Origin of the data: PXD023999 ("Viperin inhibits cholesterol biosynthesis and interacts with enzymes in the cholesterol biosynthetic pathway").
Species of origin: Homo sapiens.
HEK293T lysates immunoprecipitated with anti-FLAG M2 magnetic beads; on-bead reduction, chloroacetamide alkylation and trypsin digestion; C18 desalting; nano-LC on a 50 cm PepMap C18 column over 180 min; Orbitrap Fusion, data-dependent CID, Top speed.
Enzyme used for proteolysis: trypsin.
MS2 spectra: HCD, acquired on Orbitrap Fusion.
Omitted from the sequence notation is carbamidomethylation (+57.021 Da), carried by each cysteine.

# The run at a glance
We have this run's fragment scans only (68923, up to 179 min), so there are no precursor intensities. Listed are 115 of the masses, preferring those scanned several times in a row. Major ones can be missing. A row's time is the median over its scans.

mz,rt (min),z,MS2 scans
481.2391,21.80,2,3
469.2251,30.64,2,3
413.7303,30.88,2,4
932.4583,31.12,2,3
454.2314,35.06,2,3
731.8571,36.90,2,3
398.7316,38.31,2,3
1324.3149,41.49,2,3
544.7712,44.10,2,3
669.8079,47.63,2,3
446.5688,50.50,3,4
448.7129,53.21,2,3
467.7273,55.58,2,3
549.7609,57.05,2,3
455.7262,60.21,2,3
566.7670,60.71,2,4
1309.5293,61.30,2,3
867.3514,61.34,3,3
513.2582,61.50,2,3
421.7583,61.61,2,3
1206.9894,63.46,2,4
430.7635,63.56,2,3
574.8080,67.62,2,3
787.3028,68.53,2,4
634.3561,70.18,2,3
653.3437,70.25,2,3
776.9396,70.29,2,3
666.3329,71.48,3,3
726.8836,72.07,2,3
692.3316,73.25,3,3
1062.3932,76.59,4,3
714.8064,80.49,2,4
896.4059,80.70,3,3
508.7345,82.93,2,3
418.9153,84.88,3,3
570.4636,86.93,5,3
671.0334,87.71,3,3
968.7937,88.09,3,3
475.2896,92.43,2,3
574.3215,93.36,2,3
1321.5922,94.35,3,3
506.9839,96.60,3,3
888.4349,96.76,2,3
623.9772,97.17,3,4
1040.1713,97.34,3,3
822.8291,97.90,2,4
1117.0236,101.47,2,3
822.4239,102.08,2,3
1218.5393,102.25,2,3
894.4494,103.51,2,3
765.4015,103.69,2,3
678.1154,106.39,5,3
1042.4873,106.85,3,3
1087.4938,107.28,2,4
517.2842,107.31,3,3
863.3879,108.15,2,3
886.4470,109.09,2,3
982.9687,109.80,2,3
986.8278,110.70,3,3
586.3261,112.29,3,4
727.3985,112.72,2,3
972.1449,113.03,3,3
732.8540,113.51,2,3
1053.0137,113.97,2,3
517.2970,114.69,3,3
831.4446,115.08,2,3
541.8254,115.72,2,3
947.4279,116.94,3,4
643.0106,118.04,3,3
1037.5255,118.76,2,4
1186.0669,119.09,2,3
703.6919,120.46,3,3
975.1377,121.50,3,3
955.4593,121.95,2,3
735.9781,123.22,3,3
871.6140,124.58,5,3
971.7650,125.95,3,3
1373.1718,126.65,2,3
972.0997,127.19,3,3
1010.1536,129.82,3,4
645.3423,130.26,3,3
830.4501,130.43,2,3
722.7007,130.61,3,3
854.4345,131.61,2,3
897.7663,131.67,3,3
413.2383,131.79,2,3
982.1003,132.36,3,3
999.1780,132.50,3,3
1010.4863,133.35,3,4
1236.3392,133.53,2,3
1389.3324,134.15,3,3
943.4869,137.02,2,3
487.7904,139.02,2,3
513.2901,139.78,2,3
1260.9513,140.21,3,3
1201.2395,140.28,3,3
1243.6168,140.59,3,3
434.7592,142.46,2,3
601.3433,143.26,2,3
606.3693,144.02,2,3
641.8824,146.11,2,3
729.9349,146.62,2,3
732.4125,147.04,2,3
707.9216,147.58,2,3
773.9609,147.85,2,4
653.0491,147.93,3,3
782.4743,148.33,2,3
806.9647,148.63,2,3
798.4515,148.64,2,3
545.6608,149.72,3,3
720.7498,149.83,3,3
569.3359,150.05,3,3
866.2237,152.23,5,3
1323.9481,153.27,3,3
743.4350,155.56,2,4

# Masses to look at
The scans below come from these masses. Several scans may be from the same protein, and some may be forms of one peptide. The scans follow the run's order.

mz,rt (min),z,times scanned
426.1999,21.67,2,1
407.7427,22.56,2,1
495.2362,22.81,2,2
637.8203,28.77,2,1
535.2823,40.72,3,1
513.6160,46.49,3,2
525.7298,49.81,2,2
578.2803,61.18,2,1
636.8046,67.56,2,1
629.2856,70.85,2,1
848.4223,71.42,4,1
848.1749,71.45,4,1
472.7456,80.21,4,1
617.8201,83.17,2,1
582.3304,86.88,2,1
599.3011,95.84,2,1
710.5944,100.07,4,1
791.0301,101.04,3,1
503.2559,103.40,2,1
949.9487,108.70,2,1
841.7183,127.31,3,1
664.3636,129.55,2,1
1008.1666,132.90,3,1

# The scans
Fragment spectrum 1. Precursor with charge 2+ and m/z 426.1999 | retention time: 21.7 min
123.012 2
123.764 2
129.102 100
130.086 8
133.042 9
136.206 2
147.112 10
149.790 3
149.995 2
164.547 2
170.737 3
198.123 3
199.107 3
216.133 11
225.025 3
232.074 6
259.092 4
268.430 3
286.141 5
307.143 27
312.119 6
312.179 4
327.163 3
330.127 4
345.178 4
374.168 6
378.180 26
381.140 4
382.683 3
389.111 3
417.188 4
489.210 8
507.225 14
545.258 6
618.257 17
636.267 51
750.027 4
Labelled peaks:
ion	m/z
y1	147.112
y2	307.143
y3	378.180
y4	507.225
y5	636.267
y6(2+)	382.683
b2	216.133
b3	345.178
b5	545.258
y1-18	129.102
y1-17	130.086
y4-18	489.210
y5-18	618.257
y6-17(2+)	374.168
b2-18	198.123
b2-17	199.107
b3-18	327.163
precursor-18(2+)	417.188
int. AC	232.074
int. EE	259.092
int. EEA-18	312.119
int. EEA	330.127
imm. C(cam)	133.042
ID: SKEEACK
Confidence in the match: firm
Other candidates: none

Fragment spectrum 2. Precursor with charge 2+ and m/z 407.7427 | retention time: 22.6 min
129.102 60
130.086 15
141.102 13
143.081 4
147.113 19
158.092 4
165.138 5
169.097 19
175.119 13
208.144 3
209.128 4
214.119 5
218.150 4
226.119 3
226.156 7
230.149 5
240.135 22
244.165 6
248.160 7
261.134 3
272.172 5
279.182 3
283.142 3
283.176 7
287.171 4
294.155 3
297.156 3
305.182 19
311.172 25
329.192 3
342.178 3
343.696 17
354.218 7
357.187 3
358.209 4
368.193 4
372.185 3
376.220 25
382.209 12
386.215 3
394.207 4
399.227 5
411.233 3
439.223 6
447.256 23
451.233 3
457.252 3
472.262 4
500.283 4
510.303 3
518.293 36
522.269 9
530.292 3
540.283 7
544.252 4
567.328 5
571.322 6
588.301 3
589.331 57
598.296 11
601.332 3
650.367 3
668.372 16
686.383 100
Labelled peaks:
ion	m/z
y1	147.113
y5	589.331
y6	686.383
y6(2+)	343.696
b2	226.156
b3	283.176
b4	411.233
b6	668.372
y1-18	129.102
y1-17	130.086
y5-18	571.322
b2-18	208.144
b2-17	209.128
b4-17	394.207
b6-18	650.367
precursor-17(2+)	399.227
int. PGQ	283.142
ID: KPGQKEK
Confidence in the match: good
Other candidates: none

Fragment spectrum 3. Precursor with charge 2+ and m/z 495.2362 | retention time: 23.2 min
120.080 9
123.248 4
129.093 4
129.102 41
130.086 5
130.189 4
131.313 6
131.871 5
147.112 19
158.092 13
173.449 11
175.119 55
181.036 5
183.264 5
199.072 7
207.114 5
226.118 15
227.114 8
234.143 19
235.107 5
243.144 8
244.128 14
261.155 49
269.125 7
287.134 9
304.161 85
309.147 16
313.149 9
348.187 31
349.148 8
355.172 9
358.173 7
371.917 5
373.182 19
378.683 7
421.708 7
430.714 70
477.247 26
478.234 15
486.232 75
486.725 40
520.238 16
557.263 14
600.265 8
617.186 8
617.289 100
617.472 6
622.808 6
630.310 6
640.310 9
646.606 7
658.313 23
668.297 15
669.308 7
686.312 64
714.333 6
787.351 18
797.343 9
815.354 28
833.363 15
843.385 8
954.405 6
Labelled peaks:
ion	m/z
y1	175.119
y2	304.161
y4	520.238
y5	617.289
y5(2+)	309.147
y7(2+)	430.714
b3	373.182
b5	557.263
b6	686.312
b7	815.354
y1-17	158.092
y2-17	287.134
y5-17	600.265
y6-17(2+)	378.683
y7-18(2+)	421.708
b2-18	199.072
b3-18	355.172
b6-18	668.297
b7-18	797.343
a6	658.313
precursor-18(2+)	486.232
precursor-17(2+)	486.725
ID: ESRPSEER
Confidence in the match: fair
Other candidates: none

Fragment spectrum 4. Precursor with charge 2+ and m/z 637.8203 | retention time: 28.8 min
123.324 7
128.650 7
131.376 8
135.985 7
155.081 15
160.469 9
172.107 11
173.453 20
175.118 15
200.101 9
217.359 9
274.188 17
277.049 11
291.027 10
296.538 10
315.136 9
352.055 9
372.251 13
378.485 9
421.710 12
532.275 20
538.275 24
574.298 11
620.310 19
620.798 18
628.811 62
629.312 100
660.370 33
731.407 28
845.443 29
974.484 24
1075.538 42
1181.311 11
Labelled peaks:
ion	m/z
y1	175.118
y2	274.188
y4	532.275
y5	660.370
y6	731.407
y7	845.443
y8	974.484
y9	1075.538
y9(2+)	538.275
b2	200.101
a2	172.107
precursor-18(2+)	628.811
precursor-17(2+)	629.312
ID: QATENAKEEVR
Confidence in the match: firm
Other candidates: none

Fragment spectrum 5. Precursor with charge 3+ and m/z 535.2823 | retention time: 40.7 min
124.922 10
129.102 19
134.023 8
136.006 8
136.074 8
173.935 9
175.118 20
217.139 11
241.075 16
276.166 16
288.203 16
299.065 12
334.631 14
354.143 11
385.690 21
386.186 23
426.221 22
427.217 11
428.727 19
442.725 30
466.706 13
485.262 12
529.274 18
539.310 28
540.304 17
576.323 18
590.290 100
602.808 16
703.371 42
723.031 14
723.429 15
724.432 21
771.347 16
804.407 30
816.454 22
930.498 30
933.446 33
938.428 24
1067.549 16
Labelled peaks:
ion	m/z
y1	175.118
y2	276.166
y5	590.290
y6	703.371
y7	816.454
y8	930.498
y9	1067.549
y10(2+)	602.808
b7-17	771.347
b7-18(2+)	385.690
b8-17(2+)	442.725
precursor-18(3+)	529.274
ID: QTVAHHNLLGQETR
Confidence in the match: firm
Other candidates: none

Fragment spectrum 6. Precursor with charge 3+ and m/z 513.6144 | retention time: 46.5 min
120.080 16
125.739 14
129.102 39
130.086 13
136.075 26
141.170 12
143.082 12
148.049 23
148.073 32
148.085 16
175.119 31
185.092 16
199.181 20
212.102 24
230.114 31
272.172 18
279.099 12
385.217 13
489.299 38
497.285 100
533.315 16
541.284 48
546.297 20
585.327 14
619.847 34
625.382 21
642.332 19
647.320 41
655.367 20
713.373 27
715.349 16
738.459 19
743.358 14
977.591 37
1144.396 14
Labelled peaks:
ion	m/z
y1	175.119
y5	497.285
y6	625.382
y7	738.459
y10	977.591
y10(2+)	489.299
y13(2+)	619.847
y14(2+)	655.367
b2	230.114
b2-18	212.102
int. AA	143.082
int. SP	185.092
ID: TQASSSPAALKPPAGR
Confidence in the match: good
Other candidates: none

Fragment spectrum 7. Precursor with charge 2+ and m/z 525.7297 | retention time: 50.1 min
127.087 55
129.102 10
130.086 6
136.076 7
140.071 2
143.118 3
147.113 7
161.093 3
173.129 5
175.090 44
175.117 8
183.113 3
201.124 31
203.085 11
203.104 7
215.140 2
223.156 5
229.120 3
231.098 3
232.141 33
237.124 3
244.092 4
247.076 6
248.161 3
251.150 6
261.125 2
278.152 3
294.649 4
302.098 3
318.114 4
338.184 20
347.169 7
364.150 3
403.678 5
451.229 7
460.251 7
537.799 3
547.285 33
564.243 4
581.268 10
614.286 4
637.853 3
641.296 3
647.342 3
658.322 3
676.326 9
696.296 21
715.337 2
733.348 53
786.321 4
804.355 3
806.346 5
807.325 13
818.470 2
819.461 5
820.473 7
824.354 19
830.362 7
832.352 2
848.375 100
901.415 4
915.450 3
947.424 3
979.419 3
Labelled peaks:
ion	m/z
y1	175.117
y2	232.141
y3	347.169
y4	460.251
y5	547.285
y6	676.326
y7	733.348
y8	848.375
y9	979.419
b2	203.085
b3	318.114
y6-18	658.322
y7-18	715.337
y8-18	830.362
a2	175.090
int. SL-28	173.129
int. SL-18	183.113
int. SL	201.124
int. LD	229.120
int. MN(deam)	247.076
int. N(deam)GE	302.098
ID: AMN(deam)GESLDGR
Confidence in the match: firm
Other candidates: none

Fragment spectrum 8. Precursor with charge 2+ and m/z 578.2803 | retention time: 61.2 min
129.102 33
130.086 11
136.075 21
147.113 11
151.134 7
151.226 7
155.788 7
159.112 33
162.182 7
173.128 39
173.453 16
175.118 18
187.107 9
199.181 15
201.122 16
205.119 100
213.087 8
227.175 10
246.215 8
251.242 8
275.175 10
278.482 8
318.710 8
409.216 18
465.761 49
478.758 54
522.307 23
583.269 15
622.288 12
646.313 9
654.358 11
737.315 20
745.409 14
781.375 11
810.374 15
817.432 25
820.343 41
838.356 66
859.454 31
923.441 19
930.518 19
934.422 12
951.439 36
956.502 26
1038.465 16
Labelled peaks:
ion	m/z
y2	205.119
b5	622.288
b6	737.315
b7	838.356
b8	951.439
b9	1038.465
y2-18	187.107
b7-18	820.343
b8-17	934.422
a8	923.441
imm. Y	136.075
ID: KYSNEDTLSV
Confidence in the match: firm
Other candidates: none

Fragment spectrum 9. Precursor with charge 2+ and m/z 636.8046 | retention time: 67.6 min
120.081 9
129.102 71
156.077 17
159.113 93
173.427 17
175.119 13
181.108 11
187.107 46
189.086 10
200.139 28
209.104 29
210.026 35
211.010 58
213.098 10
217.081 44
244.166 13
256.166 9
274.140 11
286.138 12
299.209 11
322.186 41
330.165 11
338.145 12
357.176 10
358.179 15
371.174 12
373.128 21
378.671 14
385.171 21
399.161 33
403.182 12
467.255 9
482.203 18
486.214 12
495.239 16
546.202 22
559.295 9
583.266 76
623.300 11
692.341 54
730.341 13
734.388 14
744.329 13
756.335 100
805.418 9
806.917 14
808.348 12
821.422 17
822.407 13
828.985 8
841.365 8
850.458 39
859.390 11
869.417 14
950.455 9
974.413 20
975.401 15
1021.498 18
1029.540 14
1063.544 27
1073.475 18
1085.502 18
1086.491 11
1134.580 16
Labelled peaks:
ion	m/z
y1	156.077
y2	213.098
y3	373.128
y4	486.214
y5	583.266
y6	730.341
y7	859.390
y8	974.413
y9	1073.475
b2	200.139
b3	299.209
y7-18	841.365
imm. F	120.081
ID: AKVDEFPLCGH
Confidence in the match: firm
Other candidates: none

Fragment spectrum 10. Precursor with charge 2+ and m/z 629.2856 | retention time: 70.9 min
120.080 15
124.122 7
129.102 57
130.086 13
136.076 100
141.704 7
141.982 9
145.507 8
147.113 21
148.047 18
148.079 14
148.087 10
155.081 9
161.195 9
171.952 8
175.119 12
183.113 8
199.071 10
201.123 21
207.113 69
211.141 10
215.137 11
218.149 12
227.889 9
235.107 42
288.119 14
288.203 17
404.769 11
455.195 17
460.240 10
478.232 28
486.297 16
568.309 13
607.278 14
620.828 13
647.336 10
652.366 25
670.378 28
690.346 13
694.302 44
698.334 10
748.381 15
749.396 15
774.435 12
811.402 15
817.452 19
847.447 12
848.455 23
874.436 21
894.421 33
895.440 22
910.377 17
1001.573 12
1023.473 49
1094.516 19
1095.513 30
Labelled peaks:
ion	m/z
y1	147.113
y4	478.232
y5	607.278
y6	694.302
y8	894.421
y9	1023.473
y10	1094.516
b2	235.107
y1-18	129.102
y1-17	130.086
a2	207.113
int. AES	288.119
imm. Y	136.076
ID: YAESLSEAMEK
Confidence in the match: firm
Other candidates: none

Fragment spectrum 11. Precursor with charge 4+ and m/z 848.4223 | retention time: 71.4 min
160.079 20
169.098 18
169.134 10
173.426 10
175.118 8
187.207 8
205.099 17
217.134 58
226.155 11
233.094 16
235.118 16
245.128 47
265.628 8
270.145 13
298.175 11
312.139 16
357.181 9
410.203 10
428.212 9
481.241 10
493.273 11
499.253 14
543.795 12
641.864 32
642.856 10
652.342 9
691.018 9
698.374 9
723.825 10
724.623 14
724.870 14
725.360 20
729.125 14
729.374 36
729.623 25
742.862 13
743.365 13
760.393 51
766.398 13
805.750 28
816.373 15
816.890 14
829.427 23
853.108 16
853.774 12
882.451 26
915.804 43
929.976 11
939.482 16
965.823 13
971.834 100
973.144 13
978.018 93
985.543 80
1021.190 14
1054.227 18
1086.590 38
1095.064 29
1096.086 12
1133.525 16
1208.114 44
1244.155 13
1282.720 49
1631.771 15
Labelled peaks:
ion	m/z
y1	175.118
y7	760.393
y9	985.543
y9(2+)	493.273
y10	1086.590
y10(2+)	543.795
y12	1282.720
y12(2+)	641.864
y19(2+)	978.018
y19(3+)	652.342
y21(2+)	1095.064
y23(2+)	1208.114
y23(3+)	805.750
y24(3+)	829.427
y25(3+)	853.108
y27(3+)	915.804
y28(3+)	939.482
y29(3+)	971.834
b2	233.094
y7-17	743.365
b3-18	312.139
a2	205.099
int. PA	169.098
int. PF-28	217.134
int. PK	226.155
int. PH	235.118
int. PF	245.128
int. PAT	270.145
int. PVT	298.175
int. PATSA	428.212
int. PATSAA	499.253
ID: MTPFPATSAAPEPHPSTSTAQPVTPKPTSQATR via the M+1 peak
Confidence in the match: tentative
Other candidates: none

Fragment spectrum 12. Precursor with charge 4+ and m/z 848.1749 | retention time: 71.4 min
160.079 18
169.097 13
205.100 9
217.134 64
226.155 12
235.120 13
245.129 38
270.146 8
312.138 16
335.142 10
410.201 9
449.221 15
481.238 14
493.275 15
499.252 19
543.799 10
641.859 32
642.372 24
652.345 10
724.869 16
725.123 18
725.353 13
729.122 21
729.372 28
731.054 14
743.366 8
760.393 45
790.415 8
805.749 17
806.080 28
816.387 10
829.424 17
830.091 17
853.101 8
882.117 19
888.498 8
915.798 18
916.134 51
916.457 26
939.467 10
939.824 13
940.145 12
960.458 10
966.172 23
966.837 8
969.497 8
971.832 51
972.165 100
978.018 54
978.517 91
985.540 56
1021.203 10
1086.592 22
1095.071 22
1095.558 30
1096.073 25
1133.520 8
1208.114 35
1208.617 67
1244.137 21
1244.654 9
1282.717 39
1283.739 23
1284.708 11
Labelled peaks:
ion	m/z
y7	760.393
y8	888.498
y9	985.540
y9(2+)	493.275
y10	1086.592
y10(2+)	543.799
y12	1282.717
y12(2+)	641.859
y19(2+)	978.018
y19(3+)	652.345
y21(2+)	1095.071
y23(2+)	1208.114
y23(3+)	805.749
y24(3+)	829.424
y25(3+)	853.101
y26(3+)	882.117
y27(3+)	915.798
y28(3+)	939.467
y29(3+)	971.832
y7-17	743.366
y19-17(2+)	969.497
b3-18	312.138
a2	205.100
int. PAT	270.146
int. PATSAA	499.252
y23(3+) 13C	806.080
y27(3+) 13C	916.134
y29(3+) 13C	972.165
y19(2+) 13C	978.517
y23(2+) 13C	1208.617
ID: MTPFPATSAAPEPHPSTSTAQPVTPKPTSQATR
Confidence in the match: good
Other candidates: none

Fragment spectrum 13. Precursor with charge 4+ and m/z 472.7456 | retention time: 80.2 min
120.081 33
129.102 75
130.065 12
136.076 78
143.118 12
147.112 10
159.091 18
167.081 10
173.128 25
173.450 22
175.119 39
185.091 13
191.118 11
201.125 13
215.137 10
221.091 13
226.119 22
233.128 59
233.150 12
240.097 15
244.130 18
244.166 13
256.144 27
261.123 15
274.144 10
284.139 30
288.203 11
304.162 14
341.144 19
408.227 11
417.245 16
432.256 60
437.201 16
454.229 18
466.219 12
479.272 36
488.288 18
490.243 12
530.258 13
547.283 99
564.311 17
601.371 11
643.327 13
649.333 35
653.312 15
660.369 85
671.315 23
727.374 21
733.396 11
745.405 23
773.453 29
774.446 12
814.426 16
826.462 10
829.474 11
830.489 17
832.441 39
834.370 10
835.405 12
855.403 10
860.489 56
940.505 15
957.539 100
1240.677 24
Labelled peaks:
ion	m/z
y1	175.119
y2	304.162
y3	432.256
y4	547.283
y4(2+)	274.144
y5	660.369
y6	773.453
y7	860.489
y8	957.539
y8(2+)	479.272
y10	1240.677
y14(2+)	814.426
b2	261.123
b8(2+)	466.219
y4-17	530.258
y8-17	940.505
y12-18(2+)	733.396
a2	233.128
int. PS-18	167.081
int. SL-28	173.128
int. PS	185.091
int. SL	201.125
int. YG	221.091
int. DK	244.130
int. PW-28	256.144
int. PW	284.139
imm. Y	136.076
imm. W	159.091
ID: PYGSDKPWPSLLDKER
Confidence in the match: firm
Other candidates: none

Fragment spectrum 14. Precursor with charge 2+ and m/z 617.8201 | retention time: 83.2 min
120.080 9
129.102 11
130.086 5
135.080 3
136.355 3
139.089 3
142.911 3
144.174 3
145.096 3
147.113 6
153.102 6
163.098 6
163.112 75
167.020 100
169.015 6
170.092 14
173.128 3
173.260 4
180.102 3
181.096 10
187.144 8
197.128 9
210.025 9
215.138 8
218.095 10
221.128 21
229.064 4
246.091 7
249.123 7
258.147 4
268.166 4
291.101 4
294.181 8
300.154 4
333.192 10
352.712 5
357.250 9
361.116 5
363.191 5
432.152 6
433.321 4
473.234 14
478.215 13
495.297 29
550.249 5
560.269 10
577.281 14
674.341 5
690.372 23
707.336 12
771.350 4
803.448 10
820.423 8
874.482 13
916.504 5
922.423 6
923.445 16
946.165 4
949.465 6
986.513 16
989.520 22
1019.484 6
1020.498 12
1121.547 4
Labelled peaks:
ion	m/z
y1	147.113
y4	473.234
y5	560.269
y6	707.336
y7	820.423
y8	949.465
y9	1020.498
y10	1121.547
b2	215.138
y1-18	129.102
y1-17	130.086
b2-18	197.128
b3-18	268.166
a2	187.144
imm. F	120.080
ID: ITAEIFSPNDK
Confidence in the match: firm
Other candidates: none
Likely interfering peptide: NMDAIIVDSEK, charge 2, m/z 617.80; its peaks: b2 246.091, b3 361.116, y3 363.191, b4 432.152, y4 478.215, y5 577.281, y7 803.448, y9 989.520

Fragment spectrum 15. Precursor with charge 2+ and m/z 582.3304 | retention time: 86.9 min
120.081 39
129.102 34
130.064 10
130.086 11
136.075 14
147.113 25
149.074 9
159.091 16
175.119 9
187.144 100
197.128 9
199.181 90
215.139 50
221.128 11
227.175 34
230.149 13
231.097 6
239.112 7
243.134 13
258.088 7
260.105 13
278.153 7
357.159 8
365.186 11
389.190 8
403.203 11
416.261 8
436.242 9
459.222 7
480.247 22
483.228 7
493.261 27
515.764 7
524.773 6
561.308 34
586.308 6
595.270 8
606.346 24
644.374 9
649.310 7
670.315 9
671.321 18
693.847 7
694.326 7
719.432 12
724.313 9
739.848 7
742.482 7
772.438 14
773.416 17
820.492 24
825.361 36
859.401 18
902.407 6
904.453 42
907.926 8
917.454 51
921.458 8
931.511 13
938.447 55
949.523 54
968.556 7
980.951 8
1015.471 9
Labelled peaks:
ion	m/z
y1	147.113
y4	436.242
y5	493.261
y6	606.346
y7	719.432
y9	949.523
b2	215.139
y1-18	129.102
y1-17	130.086
y2-18	230.149
y9-18	931.511
b2-18	197.128
a2	187.144
ID: TIETLLGSTTK
Confidence in the match: firm
Other candidates: none

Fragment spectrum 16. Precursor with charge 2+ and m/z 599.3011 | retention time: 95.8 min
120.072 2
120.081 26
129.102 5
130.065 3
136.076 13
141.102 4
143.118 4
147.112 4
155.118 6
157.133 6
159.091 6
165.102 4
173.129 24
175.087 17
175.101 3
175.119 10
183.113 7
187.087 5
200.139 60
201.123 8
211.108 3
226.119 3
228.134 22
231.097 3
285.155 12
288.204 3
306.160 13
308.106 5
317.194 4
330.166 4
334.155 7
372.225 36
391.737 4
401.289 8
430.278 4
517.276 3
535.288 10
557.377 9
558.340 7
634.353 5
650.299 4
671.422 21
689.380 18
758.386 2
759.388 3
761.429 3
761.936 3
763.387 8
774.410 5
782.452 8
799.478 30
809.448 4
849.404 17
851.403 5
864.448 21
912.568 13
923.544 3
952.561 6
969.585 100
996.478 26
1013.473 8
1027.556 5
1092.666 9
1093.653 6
Labelled peaks:
ion	m/z
y1	147.112
y4	372.225
y5	535.288
y6	634.353
y7	763.387
y8	864.448
b2	334.155
y1-18	129.102
y2-18	200.139
y2-17	201.123
a2	306.160
int. PGA	226.119
int. TEV	330.166
imm. F	120.081
imm. Y	136.076
imm. W	159.091
ID: FWTEVYPGAK
Confidence in the match: firm
Other candidates: none
Likely interfering peptide: TVFCMQLAAR, charge 2, m/z 598.80; its peaks: y1 175.119, y3 317.194, y4 430.278, y6 689.380, y7 849.404, y8 996.478

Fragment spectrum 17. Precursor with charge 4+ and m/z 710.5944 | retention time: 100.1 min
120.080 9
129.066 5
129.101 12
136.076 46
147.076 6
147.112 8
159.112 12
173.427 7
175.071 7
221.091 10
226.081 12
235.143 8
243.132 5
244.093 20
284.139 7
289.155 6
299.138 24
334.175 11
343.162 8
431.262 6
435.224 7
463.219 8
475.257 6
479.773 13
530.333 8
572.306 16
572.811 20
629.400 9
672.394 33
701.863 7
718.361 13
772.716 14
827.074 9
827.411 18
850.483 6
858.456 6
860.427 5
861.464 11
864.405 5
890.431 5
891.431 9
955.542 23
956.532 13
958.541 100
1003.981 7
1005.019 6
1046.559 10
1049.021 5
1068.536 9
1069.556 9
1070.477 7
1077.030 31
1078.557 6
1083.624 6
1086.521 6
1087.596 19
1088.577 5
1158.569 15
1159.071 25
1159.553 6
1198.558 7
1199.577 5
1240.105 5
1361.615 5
Labelled peaks:
ion	m/z
y1	147.112
y6	672.394
y8	955.542
y9	1083.624
y17(2+)	1005.019
y19(2+)	1077.030
y19(3+)	718.361
y20(2+)	1158.569
y20(3+)	772.716
y21(2+)	1240.105
y21(3+)	827.074
b2	175.071
y1-18	129.101
y19-17(2+)	1068.536
b3-18	244.093
b4-18	343.162
a2	147.076
imm. Y	136.076
y21(3+) 13C	827.411
y20(2+) 13C	1159.071
ID: SSSVYYGSYSRPYGSDKPWPSLLDK
Confidence in the match: good
Other candidates: none

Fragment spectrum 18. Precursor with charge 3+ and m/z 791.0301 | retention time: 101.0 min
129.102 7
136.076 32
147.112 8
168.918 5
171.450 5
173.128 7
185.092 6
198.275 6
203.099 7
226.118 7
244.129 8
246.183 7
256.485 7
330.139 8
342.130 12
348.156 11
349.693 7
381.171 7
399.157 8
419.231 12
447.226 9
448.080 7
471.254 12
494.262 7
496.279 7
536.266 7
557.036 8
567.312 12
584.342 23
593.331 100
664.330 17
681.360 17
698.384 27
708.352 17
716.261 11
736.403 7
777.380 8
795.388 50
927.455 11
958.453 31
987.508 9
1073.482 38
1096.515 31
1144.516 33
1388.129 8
Labelled peaks:
ion	m/z
y1	147.112
y2	246.183
y4	496.279
y5	593.331
y6	708.352
y7	795.388
y8	958.453
y9	1073.482
y10	1144.516
b2	244.129
b4	471.254
b5	584.342
b6	698.384
b6(2+)	349.693
b10	1096.515
y1-18	129.102
y7-18	777.380
b2-18	226.118
b5-17	567.312
b6-17	681.360
int. PS	185.092
int. PED	342.130
int. PSY	348.156
int. PSYV	447.226
imm. Y	136.076
ID: DKLNINPEDGMADYSDPSYVK
Confidence in the match: firm
Other candidates: none

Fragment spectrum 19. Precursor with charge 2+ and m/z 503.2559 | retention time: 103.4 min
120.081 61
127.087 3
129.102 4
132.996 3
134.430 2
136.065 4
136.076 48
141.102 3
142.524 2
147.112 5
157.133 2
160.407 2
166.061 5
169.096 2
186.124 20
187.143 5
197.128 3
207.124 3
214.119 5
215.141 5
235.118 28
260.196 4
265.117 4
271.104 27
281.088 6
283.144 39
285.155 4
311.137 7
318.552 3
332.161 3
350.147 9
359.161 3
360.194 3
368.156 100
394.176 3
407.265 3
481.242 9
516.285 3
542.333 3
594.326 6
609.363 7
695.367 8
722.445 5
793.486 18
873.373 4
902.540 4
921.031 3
Labelled peaks:
ion	m/z
y2	271.104
y3	368.156
y4	481.242
y5	594.326
y6	695.367
b2	311.137
y3-18	350.147
b3-18	394.176
a2	283.144
int. TL-28	187.143
int. TL-18	197.128
int. PH-28	207.124
int. TL	215.141
int. PH	235.118
int. YT	265.117
imm. F	120.081
imm. Y	136.076
ID: FYTLIPHD
Confidence in the match: firm
Other candidates: none

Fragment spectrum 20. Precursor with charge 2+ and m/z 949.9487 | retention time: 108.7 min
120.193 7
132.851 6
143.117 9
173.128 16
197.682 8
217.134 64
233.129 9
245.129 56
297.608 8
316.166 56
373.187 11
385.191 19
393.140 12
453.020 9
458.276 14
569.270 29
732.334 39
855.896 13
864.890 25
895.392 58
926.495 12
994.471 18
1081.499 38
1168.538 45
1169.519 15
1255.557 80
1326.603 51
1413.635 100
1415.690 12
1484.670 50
Labelled peaks:
ion	m/z
y5	569.270
y6	732.334
y7	895.392
y8	994.471
y9	1081.499
y10	1168.538
y11	1255.557
y12	1326.603
y13	1413.635
y14	1484.670
y2-17	245.129
y16-18(2+)	855.896
a2	143.117
int. PFA	316.166
ID: GIPFASASSSVYYGSYSR
Confidence in the match: firm
Other candidates: none

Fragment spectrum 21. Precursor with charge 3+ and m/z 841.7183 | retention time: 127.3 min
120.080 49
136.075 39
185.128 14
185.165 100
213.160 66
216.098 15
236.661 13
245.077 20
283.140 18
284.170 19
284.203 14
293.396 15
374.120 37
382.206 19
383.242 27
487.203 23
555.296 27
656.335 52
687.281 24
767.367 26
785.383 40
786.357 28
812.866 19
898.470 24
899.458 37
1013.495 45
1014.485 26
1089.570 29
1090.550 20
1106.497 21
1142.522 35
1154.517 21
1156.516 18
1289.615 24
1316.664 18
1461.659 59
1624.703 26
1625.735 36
Labelled peaks:
ion	m/z
y2	284.170
y3	383.242
y5	555.296
y6	656.335
y7	785.383
y8	898.470
y9	1013.495
y10	1142.522
y11	1289.615
y13	1461.659
y14	1624.703
y14(2+)	812.866
b2	213.160
b3	284.203
b7	786.357
b8	899.458
y7-18	767.367
a2	185.165
int. LA	185.128
int. ED	245.077
int. EDE	374.120
int. DEEL	487.203
imm. F	120.080
imm. Y	136.075
ID: VLAEDEELYGDFEDLETGDVHK
Confidence in the match: firm
Other candidates: none

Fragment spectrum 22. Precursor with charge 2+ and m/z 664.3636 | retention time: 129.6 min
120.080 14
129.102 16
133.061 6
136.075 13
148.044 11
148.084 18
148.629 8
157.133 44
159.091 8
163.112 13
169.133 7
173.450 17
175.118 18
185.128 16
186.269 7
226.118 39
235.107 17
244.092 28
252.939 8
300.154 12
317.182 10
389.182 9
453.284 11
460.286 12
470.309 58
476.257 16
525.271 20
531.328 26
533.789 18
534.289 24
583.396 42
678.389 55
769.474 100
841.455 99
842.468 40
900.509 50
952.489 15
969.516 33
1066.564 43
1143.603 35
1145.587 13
Labelled peaks:
ion	m/z
y1	175.118
y4	470.309
y5	583.396
y6	769.474
y7	900.509
y9	1143.603
b2	185.128
b3	300.154
y4-17	453.284
a2	157.133
imm. W	159.091
ID: AIDQMWLPVVR
Confidence in the match: firm
Other candidates: none

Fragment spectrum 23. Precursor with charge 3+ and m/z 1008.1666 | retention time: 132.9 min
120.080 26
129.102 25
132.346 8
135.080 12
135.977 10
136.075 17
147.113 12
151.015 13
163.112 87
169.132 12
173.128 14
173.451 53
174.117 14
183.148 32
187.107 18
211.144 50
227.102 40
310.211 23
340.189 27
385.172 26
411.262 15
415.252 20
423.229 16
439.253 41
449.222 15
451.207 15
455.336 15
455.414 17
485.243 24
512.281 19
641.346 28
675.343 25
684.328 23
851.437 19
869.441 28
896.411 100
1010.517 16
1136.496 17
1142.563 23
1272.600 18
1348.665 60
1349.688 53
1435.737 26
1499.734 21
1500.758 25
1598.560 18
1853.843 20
Labelled peaks: none
ID: no peptide assigned

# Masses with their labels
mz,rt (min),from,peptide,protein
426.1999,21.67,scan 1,SKEEACK,GART
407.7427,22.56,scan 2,KPGQKEK,HDGFL2
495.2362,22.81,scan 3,ESRPSEER (uncertain),-
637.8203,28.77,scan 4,QATENAKEEVR,EEF1G
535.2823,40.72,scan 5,QTVAHHNLLGQETR,DYNC2I1
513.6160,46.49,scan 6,TQASSSPAALKPPAGR,BLTP3A
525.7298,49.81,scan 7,AMN(deam)GESLDGR,RBM3
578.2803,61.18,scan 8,KYSNEDTLSV,EEF1G
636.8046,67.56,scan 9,AKVDEFPLCGH,RPL10
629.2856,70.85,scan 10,YAESLSEAMEK,BLTP3A
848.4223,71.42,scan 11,MTPFPATSAAPEPHPSTSTAQPVTPKPTSQATR via the M+1 peak (uncertain),"MDC1, if the peptide is right"
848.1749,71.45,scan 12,MTPFPATSAAPEPHPSTSTAQPVTPKPTSQATR,MDC1
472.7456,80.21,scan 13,PYGSDKPWPSLLDKER,NKAP
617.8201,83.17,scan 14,ITAEIFSPNDK,OSBPL9
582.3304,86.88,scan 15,TIETLLGSTTK,POLE2
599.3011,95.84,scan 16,FWTEVYPGAK,BMS1
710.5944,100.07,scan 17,SSSVYYGSYSRPYGSDKPWPSLLDK,NKAP
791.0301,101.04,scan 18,DKLNINPEDGMADYSDPSYVK,CDC5L
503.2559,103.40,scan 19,FYTLIPHD,PARP1
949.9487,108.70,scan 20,GIPFASASSSVYYGSYSR,NKAP
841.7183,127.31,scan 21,VLAEDEELYGDFEDLETGDVHK,BMS1
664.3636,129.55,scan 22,AIDQMWLPVVR,PGAM1 (or a close relative)
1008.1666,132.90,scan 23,unknown,-

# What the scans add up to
- Scans 4 and 8: 2 peptides of Elongation factor 1-gamma (EEF1G, P26641). These scans cover residues 126-136 and 296-305 of its 437 residues.
- Scans 6 and 10: 2 peptides of Bridge-like lipid transfer protein family member 3A (BLTP3A, Q6BDS2). These scans cover residues 256-266 and 983-998 of its 1440 residues.
- Scans 13, 17 and 20: 3 peptides of NF-kappa-B-activating protein (NKAP, Q8N5F7). These scans cover residues 89-122 of its 415 residues.
- Scans 16 and 21: 2 peptides of Ribosome biogenesis protein BMS1 homolog (BMS1, Q14692). These scans cover residues 206-215 and 772-793 of its 1282 residues.